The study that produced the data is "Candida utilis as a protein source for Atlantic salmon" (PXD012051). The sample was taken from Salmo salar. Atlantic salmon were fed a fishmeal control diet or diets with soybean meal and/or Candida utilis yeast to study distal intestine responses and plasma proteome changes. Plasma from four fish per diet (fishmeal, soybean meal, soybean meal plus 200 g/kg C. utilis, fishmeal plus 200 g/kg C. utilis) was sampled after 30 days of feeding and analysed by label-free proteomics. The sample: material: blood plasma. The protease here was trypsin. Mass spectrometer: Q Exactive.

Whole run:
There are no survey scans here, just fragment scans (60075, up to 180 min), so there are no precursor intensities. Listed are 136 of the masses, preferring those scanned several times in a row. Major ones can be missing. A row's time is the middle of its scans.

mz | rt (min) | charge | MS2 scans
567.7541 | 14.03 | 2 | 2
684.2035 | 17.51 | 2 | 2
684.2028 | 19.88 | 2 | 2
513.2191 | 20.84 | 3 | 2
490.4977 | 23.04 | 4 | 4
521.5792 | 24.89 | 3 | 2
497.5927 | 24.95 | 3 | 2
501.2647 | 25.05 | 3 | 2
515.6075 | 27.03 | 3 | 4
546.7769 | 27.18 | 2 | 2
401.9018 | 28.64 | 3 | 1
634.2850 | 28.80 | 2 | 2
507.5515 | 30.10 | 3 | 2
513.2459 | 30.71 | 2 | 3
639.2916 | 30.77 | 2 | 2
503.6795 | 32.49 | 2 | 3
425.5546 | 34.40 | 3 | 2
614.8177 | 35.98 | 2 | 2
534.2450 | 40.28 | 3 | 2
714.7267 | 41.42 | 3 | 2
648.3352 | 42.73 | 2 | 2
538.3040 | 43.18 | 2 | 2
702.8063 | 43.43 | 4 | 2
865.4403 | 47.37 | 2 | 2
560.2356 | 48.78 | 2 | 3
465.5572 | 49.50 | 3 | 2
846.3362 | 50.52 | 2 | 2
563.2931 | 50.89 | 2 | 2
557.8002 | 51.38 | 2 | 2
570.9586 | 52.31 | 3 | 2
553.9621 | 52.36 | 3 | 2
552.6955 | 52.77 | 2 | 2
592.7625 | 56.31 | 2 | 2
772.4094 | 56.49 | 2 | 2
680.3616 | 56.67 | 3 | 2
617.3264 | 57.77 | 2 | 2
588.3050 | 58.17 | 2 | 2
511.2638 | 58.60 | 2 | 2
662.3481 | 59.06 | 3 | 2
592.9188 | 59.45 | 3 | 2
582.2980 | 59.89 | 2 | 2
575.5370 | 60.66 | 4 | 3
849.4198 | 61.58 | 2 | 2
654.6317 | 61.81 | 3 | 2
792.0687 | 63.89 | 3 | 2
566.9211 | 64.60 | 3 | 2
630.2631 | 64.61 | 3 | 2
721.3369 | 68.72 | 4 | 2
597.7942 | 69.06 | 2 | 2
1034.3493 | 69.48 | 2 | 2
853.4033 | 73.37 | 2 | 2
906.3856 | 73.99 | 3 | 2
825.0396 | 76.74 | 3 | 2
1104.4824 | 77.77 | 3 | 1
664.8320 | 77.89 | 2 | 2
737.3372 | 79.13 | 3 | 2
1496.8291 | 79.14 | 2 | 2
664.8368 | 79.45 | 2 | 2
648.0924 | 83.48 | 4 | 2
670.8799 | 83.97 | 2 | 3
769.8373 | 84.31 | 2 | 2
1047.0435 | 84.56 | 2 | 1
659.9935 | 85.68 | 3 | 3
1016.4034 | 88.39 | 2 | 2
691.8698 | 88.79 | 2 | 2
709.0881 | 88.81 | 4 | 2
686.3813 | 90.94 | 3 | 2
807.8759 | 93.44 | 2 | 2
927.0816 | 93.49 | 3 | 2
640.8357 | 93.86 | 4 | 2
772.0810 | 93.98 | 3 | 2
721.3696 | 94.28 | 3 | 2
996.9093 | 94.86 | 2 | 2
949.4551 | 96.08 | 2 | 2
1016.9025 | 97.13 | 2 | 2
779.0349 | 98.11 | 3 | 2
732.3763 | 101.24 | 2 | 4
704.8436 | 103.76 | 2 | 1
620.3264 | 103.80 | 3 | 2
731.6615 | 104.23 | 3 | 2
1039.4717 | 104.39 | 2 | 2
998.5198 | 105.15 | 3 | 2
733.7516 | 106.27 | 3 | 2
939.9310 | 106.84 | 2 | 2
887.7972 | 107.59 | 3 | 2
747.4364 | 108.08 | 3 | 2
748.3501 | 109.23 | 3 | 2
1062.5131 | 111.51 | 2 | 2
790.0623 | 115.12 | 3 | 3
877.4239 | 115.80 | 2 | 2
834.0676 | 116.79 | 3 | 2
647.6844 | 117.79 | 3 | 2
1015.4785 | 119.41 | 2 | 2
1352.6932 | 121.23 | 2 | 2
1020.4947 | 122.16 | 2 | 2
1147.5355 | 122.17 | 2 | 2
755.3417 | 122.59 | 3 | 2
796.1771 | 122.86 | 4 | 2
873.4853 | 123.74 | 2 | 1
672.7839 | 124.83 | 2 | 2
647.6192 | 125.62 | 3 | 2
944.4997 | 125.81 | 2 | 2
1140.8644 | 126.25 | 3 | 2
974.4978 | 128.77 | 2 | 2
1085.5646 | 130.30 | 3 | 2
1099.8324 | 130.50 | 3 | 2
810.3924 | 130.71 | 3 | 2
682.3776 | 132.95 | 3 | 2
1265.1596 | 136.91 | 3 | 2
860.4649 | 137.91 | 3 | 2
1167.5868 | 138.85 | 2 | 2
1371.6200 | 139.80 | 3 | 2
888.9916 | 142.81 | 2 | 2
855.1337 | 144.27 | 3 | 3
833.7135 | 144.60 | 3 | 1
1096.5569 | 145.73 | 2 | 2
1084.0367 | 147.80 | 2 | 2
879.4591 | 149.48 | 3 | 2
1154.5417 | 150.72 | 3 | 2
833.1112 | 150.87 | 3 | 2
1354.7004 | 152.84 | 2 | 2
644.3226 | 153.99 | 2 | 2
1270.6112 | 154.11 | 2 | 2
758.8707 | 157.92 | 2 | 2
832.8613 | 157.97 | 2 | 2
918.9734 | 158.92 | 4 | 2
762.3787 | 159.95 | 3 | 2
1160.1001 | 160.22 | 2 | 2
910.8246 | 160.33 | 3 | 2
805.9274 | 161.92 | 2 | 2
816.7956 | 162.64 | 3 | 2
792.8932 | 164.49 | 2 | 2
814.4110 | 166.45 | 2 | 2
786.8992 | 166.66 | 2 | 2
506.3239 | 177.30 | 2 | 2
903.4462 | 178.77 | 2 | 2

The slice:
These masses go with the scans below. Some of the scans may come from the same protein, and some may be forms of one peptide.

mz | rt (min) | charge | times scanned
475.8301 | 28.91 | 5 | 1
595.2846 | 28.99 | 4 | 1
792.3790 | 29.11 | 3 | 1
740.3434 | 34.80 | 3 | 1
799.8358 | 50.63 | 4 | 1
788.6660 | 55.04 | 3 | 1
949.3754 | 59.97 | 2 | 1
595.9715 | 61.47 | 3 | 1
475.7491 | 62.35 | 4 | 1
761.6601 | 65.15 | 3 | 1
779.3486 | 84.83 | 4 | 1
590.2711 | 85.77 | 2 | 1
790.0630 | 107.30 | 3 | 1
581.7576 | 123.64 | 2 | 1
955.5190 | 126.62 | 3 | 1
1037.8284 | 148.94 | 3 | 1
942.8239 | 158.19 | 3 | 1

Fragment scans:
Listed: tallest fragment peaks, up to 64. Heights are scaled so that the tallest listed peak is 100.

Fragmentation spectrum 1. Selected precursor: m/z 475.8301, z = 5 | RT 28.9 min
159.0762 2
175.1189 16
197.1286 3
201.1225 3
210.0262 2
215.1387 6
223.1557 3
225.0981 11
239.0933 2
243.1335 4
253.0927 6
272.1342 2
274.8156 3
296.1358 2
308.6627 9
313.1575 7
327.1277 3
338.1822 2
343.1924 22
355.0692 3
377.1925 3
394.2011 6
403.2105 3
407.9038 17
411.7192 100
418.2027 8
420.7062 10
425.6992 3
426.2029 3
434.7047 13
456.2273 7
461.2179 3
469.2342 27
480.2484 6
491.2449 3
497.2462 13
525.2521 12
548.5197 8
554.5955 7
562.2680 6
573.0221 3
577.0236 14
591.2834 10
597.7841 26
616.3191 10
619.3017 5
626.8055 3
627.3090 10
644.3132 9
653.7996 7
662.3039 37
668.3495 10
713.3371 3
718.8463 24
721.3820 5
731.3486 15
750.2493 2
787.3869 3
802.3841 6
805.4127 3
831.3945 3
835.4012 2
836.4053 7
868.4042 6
Shortlist: {"ADRPGFASHLEAADDHPRQER": "98%"}
Source protein: Integrin beta (ITB1, C0HBK5)
Assignments:
411.7192  y6(2+)
662.3039  y11(2+)
469.2342  y7(2+)
597.7841  y10(2+)
718.8463  y12(2+)
343.1924  y5(2+)
175.1189  y1
497.2462  b5
525.2521  y13(3+)
225.0981  internal-SH
668.3495  y5-NH3
591.2834  b11(2+)
616.3191  a6
644.3132  b6
418.2027  b12(3+)
313.1575  y7(3+)
215.1387  internal-LE-CO
802.3841  b8
562.2680  y9(2+)
253.0927  internal-DH
243.1335  internal-LE
626.8055  b12(2+)
274.8156  y6(3+)
403.2105  y6-NH3(2+)
461.2179  b9-H2O(2+)
805.4127  y6-NH3
272.1342  internal-DR
338.1822  internal-SHL
159.0762  a2
296.1358  internal-ASH

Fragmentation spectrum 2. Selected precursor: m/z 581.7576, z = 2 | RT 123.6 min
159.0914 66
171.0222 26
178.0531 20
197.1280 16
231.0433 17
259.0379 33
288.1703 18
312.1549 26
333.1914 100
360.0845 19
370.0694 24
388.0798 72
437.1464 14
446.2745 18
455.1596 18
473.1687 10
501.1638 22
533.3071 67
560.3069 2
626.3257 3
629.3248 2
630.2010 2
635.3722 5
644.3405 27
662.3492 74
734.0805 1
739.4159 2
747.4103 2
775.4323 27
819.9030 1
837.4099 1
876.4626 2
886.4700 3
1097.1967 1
Shortlist: {"C[Pyro-carbamidomethyl]DELESLWK": "75%"}
Source protein: Integrin beta (ITB1, C0HBK5), if the peptide is right
Assignments:
333.1914  y2
662.3492  y5
388.0798  b3
533.3071  y4
159.0914  Imm-W
259.0379  b2
775.4323  y6
644.3405  y5-H2O
370.0694  b3-H2O
501.1638  b4
360.0845  a3
446.2745  y3
231.0433  a2
473.1687  a4
886.4700  y7-H2O
630.2010  b5

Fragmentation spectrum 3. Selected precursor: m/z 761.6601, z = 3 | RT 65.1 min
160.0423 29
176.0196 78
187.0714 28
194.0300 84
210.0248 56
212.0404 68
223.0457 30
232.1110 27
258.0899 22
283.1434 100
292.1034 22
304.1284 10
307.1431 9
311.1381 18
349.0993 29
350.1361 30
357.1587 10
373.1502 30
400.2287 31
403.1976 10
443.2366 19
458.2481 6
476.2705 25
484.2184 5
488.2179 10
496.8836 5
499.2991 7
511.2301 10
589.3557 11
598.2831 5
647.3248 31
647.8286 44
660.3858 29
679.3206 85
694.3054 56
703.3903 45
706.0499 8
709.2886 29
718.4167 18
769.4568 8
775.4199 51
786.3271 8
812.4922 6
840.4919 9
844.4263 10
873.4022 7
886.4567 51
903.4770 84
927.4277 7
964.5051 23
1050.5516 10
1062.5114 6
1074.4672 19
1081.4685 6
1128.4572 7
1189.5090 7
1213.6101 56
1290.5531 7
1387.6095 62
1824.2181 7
Shortlist: {"EGYVGMC[Carbamidomethyl]VPTDNSGHPAGFC[Carbamidomethyl]K": "99%"}
Source protein: Fetuin-B (si:ch211-262h13.5, A0A1S3KKB4)
Assignments:
679.3206  y6
1387.6095  y13
694.3054  y13(2+)
350.1361  b3
349.0993  internal-GMC[Carbamidomethyl]
187.0714  b2
1074.4672  y10
488.2179  b5-H2O
511.2301  y4
357.1587  internal-C[Carbamidomethyl]VP
307.1431  y2
873.4022  y8
1290.5531  y12
1189.5090  y11

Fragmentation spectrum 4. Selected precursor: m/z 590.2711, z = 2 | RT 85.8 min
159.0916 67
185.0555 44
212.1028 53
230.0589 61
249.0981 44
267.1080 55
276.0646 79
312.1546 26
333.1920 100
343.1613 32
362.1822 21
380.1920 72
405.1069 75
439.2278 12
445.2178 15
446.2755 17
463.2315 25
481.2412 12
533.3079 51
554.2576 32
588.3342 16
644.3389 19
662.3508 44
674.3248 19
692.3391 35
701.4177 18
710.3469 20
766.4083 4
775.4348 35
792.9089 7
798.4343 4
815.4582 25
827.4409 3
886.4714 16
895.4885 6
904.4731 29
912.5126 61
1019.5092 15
Shortlist: {"C[Carbamidomethyl]DELESLWK": "99%"}
Source protein: Integrin beta (ITB1, C0HBK5)
Assignments:
333.1920  y2
276.0646  b2
405.1069  b3
159.0916  Imm-W
533.3079  y4
662.3508  y5
775.4348  y6
904.4731  y7
644.3389  y5-H2O
446.2755  y3
886.4714  y7-H2O
1019.5092  y8
Probable second peptide in the scan: EHITQTFPNINDLVK (3+), giving b2 267.1080, b3 380.1920, b4 481.2412, y5 588.3342, y6 701.4177, b6 710.3469, y7 815.4582, y8 912.5126

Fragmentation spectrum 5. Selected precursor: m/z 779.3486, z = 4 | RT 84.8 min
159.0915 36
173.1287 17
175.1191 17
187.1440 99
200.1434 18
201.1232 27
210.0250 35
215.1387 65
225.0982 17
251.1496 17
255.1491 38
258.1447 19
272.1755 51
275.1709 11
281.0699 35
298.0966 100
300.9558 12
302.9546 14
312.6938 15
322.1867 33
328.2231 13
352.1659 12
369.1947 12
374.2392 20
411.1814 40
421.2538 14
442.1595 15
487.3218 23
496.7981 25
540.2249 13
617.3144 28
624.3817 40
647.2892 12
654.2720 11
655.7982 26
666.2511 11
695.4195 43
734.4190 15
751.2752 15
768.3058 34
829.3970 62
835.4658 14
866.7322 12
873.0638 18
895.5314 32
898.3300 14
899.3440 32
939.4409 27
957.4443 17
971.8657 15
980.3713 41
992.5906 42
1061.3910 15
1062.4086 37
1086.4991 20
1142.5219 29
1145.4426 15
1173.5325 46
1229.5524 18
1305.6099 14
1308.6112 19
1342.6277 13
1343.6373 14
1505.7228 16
Shortlist: {"C[Carbamidomethyl]HLENNMYTMSHYYDYPSIAHLVQK": "90%"}
Source protein: Integrin beta (ITB1, C0HBK5)
Assignments:
298.0966  b2
695.4195  y6
992.5906  y9
980.3713  b15(2+)
411.1814  b3
624.3817  y5
1062.4086  b8
768.3058  b6
322.1867  internal-IAH
899.3440  b7
895.5314  y8
496.7981  y9(2+)
487.3218  y4
374.2392  y3
258.1447  y2-NH3
751.2752  b6-NH3
971.8657  b15-NH3(2+)
312.6938  y5(2+)
1145.4426  b9-H2O
442.1595  internal-YYD
421.2538  internal-AHLV
540.2249  b4
275.1709  y2
654.2720  b5

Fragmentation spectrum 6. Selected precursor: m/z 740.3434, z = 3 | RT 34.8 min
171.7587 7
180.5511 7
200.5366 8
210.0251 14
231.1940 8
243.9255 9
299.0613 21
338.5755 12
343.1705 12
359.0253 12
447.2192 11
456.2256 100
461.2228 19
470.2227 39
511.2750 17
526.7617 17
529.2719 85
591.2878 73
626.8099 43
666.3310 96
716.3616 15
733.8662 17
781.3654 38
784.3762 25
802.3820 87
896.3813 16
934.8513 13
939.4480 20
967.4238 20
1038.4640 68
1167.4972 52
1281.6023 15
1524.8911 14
Relative to scan 1, this peptide measures about 156.11 Da lighter. Shared peaks include that scan's b8, b11(2+) and b12(2+).
Shortlist: {"ADRPGFASHLEAADDHPRQE": "99%"}
Source protein: Integrin beta (ITB1, C0HBK5)
Assignments:
666.3310  y5
802.3820  b8
529.2719  y4
591.2878  b11(2+)
1038.4640  y9
1167.4972  y10
626.8099  b12(2+)
470.2227  b9(2+)
781.3654  y6
784.3762  b8-H2O
939.4480  b9
967.4238  y8
461.2228  b9-H2O(2+)
526.7617  b10(2+)
896.3813  y7
343.1705  b3

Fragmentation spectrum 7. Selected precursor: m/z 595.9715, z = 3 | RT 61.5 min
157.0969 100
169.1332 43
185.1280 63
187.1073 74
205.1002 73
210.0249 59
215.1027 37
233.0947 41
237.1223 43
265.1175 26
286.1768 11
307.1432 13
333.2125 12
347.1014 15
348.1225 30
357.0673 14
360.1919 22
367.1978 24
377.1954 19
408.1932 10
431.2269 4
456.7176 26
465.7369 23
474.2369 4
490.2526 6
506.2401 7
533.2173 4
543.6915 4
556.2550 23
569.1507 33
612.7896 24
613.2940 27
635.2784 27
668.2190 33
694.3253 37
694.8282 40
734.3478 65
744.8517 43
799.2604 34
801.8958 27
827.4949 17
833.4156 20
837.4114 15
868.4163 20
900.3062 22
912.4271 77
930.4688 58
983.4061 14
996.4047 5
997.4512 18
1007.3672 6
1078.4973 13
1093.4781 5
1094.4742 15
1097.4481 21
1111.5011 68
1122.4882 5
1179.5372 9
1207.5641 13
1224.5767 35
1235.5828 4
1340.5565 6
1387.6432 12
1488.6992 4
Shortlist: {"LALTYINEDRTEGYK": "99%"}
Source protein: Fetuin-B (si:ch211-262h13.5, A0A1S3KKB4)
Assignments:
1111.5011  y9
185.1280  b2
744.8517  y12(2+)
694.8282  y11(2+) iso1
694.3253  y11(2+)
1224.5767  y10
613.2940  y10(2+) iso1
612.7896  y10(2+)
367.1978  y3
556.2550  y9(2+)
868.4163  y7
377.1954  y6(2+)
997.4512  y8
1094.4742  y9-NH3
1207.5641  y10-NH3
1387.6432  y11
286.1768  internal-ALT
1093.4781  y9-H2O
1488.6992  y12

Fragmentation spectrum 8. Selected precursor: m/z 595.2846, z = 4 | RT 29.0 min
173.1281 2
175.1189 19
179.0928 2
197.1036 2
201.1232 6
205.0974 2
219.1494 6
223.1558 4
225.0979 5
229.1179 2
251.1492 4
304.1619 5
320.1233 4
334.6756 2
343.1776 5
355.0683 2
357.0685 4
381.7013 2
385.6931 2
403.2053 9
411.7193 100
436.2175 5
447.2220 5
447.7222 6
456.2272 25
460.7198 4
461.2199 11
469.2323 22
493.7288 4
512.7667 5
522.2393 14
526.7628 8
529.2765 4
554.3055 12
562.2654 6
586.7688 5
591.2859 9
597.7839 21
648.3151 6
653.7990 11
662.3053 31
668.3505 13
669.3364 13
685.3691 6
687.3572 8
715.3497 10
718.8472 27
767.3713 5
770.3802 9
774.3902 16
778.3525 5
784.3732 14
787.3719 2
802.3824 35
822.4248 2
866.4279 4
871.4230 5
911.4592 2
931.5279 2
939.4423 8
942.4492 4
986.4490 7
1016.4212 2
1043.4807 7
Shortlist: {"ADRPGFASHLEAADDHPRQER via the M+3 peak": "90%"}
Source protein: Integrin beta (ITB1, C0HBK5)
Assignments:
411.7193  y6(2+)
802.3824  b8
662.3053  y11(2+)
718.8472  y12(2+)
469.2323  y7(2+)
597.7839  y10(2+)
175.1189  y1
774.3902  a8
784.3732  b8-H2O
668.3505  y5-NH3
653.7990  y11-NH3(2+)
461.2199  b9-H2O(2+)
715.3497  b7
591.2859  b11(2+)
403.2053  y6-NH3(2+)
939.4423  b9
687.3572  a7
526.7628  b10(2+)
562.2654  y9(2+)
685.3691  y5
304.1619  y2
225.0979  internal-SH
460.7198  y7-NH3(2+)
223.1558  internal-HL-CO
251.1492  internal-HL
197.1036  internal-SH-CO
822.4248  y6
787.3719  y13(2+)
205.0974  internal-GF
334.6756  y5-NH3(2+)

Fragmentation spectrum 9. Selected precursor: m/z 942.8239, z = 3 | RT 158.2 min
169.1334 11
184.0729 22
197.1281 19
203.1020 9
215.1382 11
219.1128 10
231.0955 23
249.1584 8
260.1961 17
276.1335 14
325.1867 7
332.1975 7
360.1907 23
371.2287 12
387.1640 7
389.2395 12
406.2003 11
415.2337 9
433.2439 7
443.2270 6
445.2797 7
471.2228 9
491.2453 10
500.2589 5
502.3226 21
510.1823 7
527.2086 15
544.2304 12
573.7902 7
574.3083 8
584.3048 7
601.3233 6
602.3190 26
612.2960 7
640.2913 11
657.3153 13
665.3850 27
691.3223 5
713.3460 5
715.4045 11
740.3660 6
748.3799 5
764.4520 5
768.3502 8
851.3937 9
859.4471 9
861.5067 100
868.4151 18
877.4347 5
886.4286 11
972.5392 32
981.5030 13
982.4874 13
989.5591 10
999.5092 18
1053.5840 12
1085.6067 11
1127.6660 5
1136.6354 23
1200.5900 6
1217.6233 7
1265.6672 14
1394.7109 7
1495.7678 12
Shortlist: {"LSDNNIQTIFAITEEFQPVYLELK via the M+1 peak": "90%"}
Source protein: Integrin beta (ITB1, C0HBK5)
Assignments:
861.5067  y7
972.5392  y8-NH3
665.3850  y5
602.3190  internal-PVYLE
1136.6354  y9
231.0955  internal-TE
360.1907  internal-PVY
502.3226  y4
197.1281  internal-PV
868.4151  b8-H2O
999.5092  b9
260.1961  y2
527.2086  b5-NH3
276.1335  internal-FQ
1265.6672  y10
982.4874  b9-NH3
981.5030  b9-H2O
657.3153  b6
544.2304  b5
371.2287  y3-H2O
1495.7678  y12
389.2395  y3
886.4286  b8
169.1334  internal-PV-CO
715.4045  internal-PVYLEL
640.2913  b6-NH3
215.1382  internal-TI
219.1128  internal-FA
989.5591  y8
203.1020  internal-TE-CO
768.3502  b7-NH3
1394.7109  y11
332.1975  internal-IFA
325.1867  internal-QPV
433.2439  internal-TIFA
445.2797  internal-IFAI
1217.6233  b11
1200.5900  b11-NH3
764.4520  y6
748.3799  y12(2+)

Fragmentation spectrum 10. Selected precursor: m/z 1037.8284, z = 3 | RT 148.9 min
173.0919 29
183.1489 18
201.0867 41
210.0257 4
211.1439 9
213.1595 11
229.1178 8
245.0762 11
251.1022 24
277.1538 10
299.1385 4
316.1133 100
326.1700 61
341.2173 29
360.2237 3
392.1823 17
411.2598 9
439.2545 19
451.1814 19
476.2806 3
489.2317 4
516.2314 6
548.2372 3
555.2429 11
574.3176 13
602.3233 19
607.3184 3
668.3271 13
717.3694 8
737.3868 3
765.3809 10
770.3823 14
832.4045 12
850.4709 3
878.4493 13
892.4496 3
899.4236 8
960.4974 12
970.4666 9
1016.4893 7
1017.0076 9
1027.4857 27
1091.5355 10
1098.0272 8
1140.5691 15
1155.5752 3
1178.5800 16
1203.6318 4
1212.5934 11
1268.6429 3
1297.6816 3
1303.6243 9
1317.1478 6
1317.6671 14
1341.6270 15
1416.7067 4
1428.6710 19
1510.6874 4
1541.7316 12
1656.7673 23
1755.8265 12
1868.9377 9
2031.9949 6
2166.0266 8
Shortlist: {"AEDYPIDLYYLVDLSYSMKDDLENVK": "99%"}
Source protein: Integrin beta (ITB1, C0HBK5)
Assignments:
316.1133  b3
326.1700  internal-PID
201.0867  b2
173.0919  a2
251.1022  internal-SY
1656.7673  y14
439.2545  internal-PIDL
1428.6710  y12
183.1489  internal-PI-CO
392.1823  internal-DLY
1178.5800  y10
1341.6270  y11
1755.8265  y15
1541.7316  y13
960.4974  y8
832.4045  y7
245.0762  internal-ED
555.2429  internal-DLYY
213.1595  internal-LV
1091.5355  y9
765.3809  internal-PIDLYY
277.1538  internal-LY
211.1439  internal-PI
1303.6243  b22-NH3(2+)
1868.9377  y16
899.4236  b8-H2O
717.3694  y6
1098.0272  y18(2+)
229.1178  internal-ID
1016.4893  y17(2+)
2031.9949  y17
1317.1478  y22(2+)
489.2317  internal-DYPI
360.2237  y3
1268.6429  y21(2+)

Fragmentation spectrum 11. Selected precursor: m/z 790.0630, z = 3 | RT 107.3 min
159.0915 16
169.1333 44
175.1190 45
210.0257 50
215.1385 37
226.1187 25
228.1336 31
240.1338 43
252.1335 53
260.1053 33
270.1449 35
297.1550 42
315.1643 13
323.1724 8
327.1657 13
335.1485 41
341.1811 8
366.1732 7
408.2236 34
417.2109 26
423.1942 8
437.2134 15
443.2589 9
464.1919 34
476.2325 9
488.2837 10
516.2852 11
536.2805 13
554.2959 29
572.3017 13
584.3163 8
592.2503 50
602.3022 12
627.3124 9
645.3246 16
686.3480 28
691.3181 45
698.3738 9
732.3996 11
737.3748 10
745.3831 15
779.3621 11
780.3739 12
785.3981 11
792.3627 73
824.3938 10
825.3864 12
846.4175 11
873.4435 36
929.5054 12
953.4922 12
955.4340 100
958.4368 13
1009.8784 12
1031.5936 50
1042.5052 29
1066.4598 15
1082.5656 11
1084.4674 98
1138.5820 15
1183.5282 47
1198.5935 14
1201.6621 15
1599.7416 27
Shortlist: {"ASVQSVPVPATFVEYTVQEC[Carbamidomethyl]R via the M+1 peak": "99%"}
Source protein: Fetuin-B (si:ch211-262h13.5, A0A1S3KKB4)
Assignments:
955.4340  y7
1084.4674  y8
792.3627  y6
252.1335  internal-PAT-H2O
592.2503  y4
1183.5282  y9
691.3181  y5
175.1190  y1
240.1338  b3-H2O
297.1550  internal-SVQ-H2O
335.1485  y2
270.1449  internal-PAT
464.1919  y3
228.1336  internal-VQ
554.2959  b6-H2O
1599.7416  y13
417.2109  internal-PATF
645.3246  internal-PATFVE
1066.4598  y8-H2O
315.1643  internal-SVQ
572.3017  b6

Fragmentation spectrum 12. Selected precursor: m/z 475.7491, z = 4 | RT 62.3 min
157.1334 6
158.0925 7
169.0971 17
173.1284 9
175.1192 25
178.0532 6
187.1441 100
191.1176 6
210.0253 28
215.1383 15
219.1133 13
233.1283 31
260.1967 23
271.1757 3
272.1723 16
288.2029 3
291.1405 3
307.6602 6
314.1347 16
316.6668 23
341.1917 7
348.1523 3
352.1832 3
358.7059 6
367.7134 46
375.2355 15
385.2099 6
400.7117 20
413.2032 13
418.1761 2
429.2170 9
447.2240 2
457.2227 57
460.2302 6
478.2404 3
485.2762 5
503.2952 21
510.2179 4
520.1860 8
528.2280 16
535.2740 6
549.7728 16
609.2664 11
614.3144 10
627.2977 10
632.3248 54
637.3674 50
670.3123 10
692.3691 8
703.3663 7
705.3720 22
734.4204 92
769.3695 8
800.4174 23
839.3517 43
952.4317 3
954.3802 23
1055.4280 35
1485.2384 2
Shortlist: {"VPTDVDAAFAIPAPGHHGK": "90%"}
Source protein: Vitronectin b isoform X1 (vtnb, A0ABM3EP01)
Assignments:
632.3248  y6
316.6668  y6(2+)
800.4174  y8
400.7117  y8(2+)
413.2032  b4
627.2977  b6
769.3695  b8
341.1917  y3
703.3663  y7
535.2740  y5
385.2099  a4
352.1832  y7(2+)

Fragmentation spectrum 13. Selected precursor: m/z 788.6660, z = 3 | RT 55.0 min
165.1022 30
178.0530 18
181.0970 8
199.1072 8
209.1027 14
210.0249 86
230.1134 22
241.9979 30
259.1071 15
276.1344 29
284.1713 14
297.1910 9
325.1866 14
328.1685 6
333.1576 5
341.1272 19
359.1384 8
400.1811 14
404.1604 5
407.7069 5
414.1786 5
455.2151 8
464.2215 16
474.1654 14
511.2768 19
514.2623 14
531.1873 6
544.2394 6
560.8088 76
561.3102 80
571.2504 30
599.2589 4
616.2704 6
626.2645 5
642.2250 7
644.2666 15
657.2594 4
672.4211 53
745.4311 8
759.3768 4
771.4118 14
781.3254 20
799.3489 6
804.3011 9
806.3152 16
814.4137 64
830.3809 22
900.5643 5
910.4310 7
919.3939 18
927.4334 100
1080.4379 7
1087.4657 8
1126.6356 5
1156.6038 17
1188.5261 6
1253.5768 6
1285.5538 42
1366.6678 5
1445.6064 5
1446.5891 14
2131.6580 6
Shortlist: {"FQGPSC[Carbamidomethyl]EIC[Carbamidomethyl]PTC[Carbamidomethyl]PGVC[Carbamidomethyl]TEHK": "99%"}
Source protein: Integrin beta (ITB1, C0HBK5)
Assignments:
927.4334  y8
1285.5538  y11
276.1344  b2
830.3809  y7
341.1272  internal-C[Carbamidomethyl]PT-H2O
919.3939  b8
464.2215  y8(2+)
806.3152  b7
644.2666  internal-PGVC[Carbamidomethyl]TE
259.1071  b2-NH3
514.2623  y4
284.1713  y2
474.1654  internal-PSC[Carbamidomethyl]E
1087.4657  y9
359.1384  internal-C[Carbamidomethyl]PT
455.2151  y8-H2O(2+)
544.2394  y9(2+)
1188.5261  y10
1445.6064  y12
333.1576  b3
414.1786  internal-C[Carbamidomethyl]PGV
657.2594  y5-NH3

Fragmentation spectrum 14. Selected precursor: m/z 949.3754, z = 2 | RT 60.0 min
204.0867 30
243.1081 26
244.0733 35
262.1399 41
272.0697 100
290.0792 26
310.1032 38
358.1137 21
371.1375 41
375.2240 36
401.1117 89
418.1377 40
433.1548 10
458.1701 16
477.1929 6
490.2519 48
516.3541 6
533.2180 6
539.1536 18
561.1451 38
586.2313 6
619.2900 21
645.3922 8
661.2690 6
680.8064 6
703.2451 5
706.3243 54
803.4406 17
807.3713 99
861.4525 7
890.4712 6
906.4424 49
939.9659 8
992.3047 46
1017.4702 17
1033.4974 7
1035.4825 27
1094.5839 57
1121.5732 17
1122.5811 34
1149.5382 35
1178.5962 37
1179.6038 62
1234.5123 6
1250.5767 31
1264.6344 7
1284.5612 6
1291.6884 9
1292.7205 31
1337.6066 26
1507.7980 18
Shortlist: {"[Gln->pyro-Glu]-QC[Carbamidomethyl]EC[Carbamidomethyl]STNEVTSEDLDK": "99%"}
Source protein: Integrin beta (ITB1, C0HBK5)
Assignments:
272.0697  b2
807.3713  y7
401.1117  b3
706.3243  y6
906.4424  y8
490.2519  y4
992.3047  b8
262.1399  y2
561.1451  b4
375.2240  y3
1149.5382  y10
244.0733  a2
1250.5767  y11
1035.4825  y9
290.0792  internal-C[Carbamidomethyl]E
1337.6066  y12
619.2900  y5
1017.4702  y9-H2O
433.1548  internal-TSED

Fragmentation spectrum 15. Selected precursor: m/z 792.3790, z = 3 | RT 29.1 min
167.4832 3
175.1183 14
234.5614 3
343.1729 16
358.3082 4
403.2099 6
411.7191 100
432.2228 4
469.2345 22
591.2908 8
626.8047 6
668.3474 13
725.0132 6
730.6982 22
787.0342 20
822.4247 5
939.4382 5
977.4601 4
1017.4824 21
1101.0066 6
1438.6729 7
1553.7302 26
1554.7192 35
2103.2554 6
Same neutral mass as scan 1, at another charge and at about the same time. The peaks in common include that scan's b11(2+), b12(2+), y1, y6(2+) and y7(2+).
Shortlist: {"ADRPGFASHLEAADDHPRQER": "90%"}
Source protein: Integrin beta (ITB1, C0HBK5)
Assignments:
411.7191  y6(2+)
469.2345  y7(2+)
343.1729  b3
175.1183  y1
668.3474  y5-NH3
591.2908  b11(2+)
1438.6729  b14
626.8047  b12(2+)
1101.0066  b20(2+)
403.2099  y6-NH3(2+)
939.4382  b9
822.4247  y6
432.2228  y3

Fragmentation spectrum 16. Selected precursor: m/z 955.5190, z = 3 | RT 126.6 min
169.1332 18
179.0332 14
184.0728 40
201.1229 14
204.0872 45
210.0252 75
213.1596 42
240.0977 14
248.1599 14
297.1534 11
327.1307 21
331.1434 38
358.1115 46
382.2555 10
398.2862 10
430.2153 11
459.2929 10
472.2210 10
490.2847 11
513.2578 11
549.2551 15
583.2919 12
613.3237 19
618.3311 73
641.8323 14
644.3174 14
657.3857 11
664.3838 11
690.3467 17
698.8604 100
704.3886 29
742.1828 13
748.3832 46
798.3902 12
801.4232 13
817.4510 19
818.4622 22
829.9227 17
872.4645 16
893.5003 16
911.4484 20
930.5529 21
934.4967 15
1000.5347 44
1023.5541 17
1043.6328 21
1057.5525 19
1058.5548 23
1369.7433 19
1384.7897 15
Shortlist: {"ISNVHLHAQGPAGNVYYLLLDVLETK": "99%"}
Source protein: Fetuin-B (si:ch211-262h13.5, A0A1S3KKB4)
Assignments:
698.8604  b14(2+)
748.3832  b15(2+)
1000.5347  b9
213.1596  internal-VL
704.3886  y6
1058.5548  b10 iso1
1043.6328  y9
930.5529  y8
327.1307  internal-YY
911.4484  b17(2+)
1369.7433  y11
613.3237  b12(2+)
817.4510  y7
1057.5525  b10
829.9227  b16(2+)
690.3467  b14-NH3(2+)
1023.5541  y19-H2O(2+)
872.4645  b8
641.8323  b13(2+)
248.1599  y2
201.1229  b2
801.4232  b7
297.1534  b3-H2O
664.3838  b6
490.2847  y4

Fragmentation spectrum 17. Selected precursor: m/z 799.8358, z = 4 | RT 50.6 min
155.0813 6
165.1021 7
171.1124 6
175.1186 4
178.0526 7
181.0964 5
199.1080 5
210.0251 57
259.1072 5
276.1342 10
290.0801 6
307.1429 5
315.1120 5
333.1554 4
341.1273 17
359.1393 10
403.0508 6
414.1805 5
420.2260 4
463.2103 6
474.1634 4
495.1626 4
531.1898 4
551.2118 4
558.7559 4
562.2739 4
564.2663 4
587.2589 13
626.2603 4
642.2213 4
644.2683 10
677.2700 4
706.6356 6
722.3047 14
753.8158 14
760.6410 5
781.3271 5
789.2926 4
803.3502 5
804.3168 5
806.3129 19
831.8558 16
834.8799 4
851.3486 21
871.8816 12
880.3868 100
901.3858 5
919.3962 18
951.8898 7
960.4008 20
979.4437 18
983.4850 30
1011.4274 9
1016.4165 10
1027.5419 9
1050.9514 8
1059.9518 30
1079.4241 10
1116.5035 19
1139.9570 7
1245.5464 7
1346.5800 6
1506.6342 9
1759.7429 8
Against scan 13, this peptide measures about 832.34 Da heavier. Shared peaks include scan 13's b2, b3, b7 and b8. Moved by the same mass, divided by the ion's charge: that scan's y2 to 1116.5035 (y8 here), y4 to 1346.5800 (y10 here), y8(2+) to 880.3868 (y14(2+) here), y9(2+) to 960.4008 (y15(2+) here).
Shortlist: {"FQGPSC[Carbamidomethyl]EIC[Carbamidomethyl]PTC[Carbamidomethyl]PGVC[Carbamidomethyl]TEHKEC[Carbamidomethyl]VQC[Carbamidomethyl]R": "99%"}
Source protein: Integrin beta (ITB1, C0HBK5)
Assignments:
880.3868  y14(2+)
851.3486  y6
960.4008  y15(2+)
1116.5035  y8
806.3129  b7
919.3962  b8
979.4437  y7
341.1273  internal-C[Carbamidomethyl]PT-H2O
831.8558  y13(2+)
753.8158  y11(2+)
722.3047  y5
587.2589  y14(3+)
871.8816  y14-NH3(2+)
276.1342  b2
359.1393  internal-C[Carbamidomethyl]PT
1079.4241  b9
644.2683  internal-PGVC[Carbamidomethyl]TE
1506.6342  y11
951.8898  y15-NH3(2+)
1245.5464  y9
463.2103  y3
1346.5800  y10
171.1124  internal-PT-CO
706.6356  y17(3+)
155.0813  internal-GP
290.0801  internal-C[Carbamidomethyl]E
181.0964  internal-PT-H2O
259.1072  b2-NH3
315.1120  internal-C[Carbamidomethyl]PG
199.1080  internal-PT
803.3502  y12(2+)
901.3858  b8-H2O
414.1805  internal-C[Carbamidomethyl]PGV
789.2926  b7-NH3
558.7559  y8(2+)
474.1634  internal-PSC[Carbamidomethyl]E
175.1186  y1
562.2739  y4
333.1554  b3
677.2700  b6

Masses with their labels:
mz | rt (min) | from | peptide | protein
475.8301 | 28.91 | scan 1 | ADRPGFASHLEAADDHPRQER | ITB1
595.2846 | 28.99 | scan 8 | ADRPGFASHLEAADDHPRQER via the M+3 peak | ITB1
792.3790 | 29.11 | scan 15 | ADRPGFASHLEAADDHPRQER | ITB1
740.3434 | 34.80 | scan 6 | ADRPGFASHLEAADDHPRQE | ITB1
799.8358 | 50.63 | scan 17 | FQGPSC[Carbamidomethyl]EIC[Carbamidomethyl]PTC[Carbamidomethyl]PGVC[Carbamidomethyl]TEHKEC[Carbamidomethyl]VQC[Carbamidomethyl]R | ITB1
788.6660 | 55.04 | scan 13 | FQGPSC[Carbamidomethyl]EIC[Carbamidomethyl]PTC[Carbamidomethyl]PGVC[Carbamidomethyl]TEHK | ITB1
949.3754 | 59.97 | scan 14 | [Gln->pyro-Glu]-QC[Carbamidomethyl]EC[Carbamidomethyl]STNEVTSEDLDK | ITB1
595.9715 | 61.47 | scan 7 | LALTYINEDRTEGYK | si:ch211-262h13.5
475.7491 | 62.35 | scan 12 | VPTDVDAAFAIPAPGHHGK | vtnb
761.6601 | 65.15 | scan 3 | EGYVGMC[Carbamidomethyl]VPTDNSGHPAGFC[Carbamidomethyl]K | si:ch211-262h13.5
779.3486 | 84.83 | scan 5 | C[Carbamidomethyl]HLENNMYTMSHYYDYPSIAHLVQK | ITB1
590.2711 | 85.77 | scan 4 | C[Carbamidomethyl]DELESLWK | ITB1
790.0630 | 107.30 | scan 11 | ASVQSVPVPATFVEYTVQEC[Carbamidomethyl]R via the M+1 peak | si:ch211-262h13.5
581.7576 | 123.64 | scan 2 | C[Pyro-carbamidomethyl]DELESLWK (uncertain) | ITB1, if the peptide is right
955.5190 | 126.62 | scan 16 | ISNVHLHAQGPAGNVYYLLLDVLETK | si:ch211-262h13.5
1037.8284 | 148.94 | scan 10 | AEDYPIDLYYLVDLSYSMKDDLENVK | ITB1
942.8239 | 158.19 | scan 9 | LSDNNIQTIFAITEEFQPVYLELK via the M+1 peak | ITB1

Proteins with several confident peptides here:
- Scans 1, 4, 5, 6, 8, 9, 10, 13, 14, 15 and 17: 9 peptides of Integrin beta (ITB1, C0HBK5). These scans cover residues 76-84, 149-174, 301-349, 500-515, 626-651 and 743-763 of its 767 residues. Scan 2 may belong here too.
- Scans 3, 7, 11 and 16: 4 peptides of Fetuin-B (si:ch211-262h13.5, A0A1S3KKB4). These scans cover residues 39-53, 59-84 and 186-227 of its 398 residues.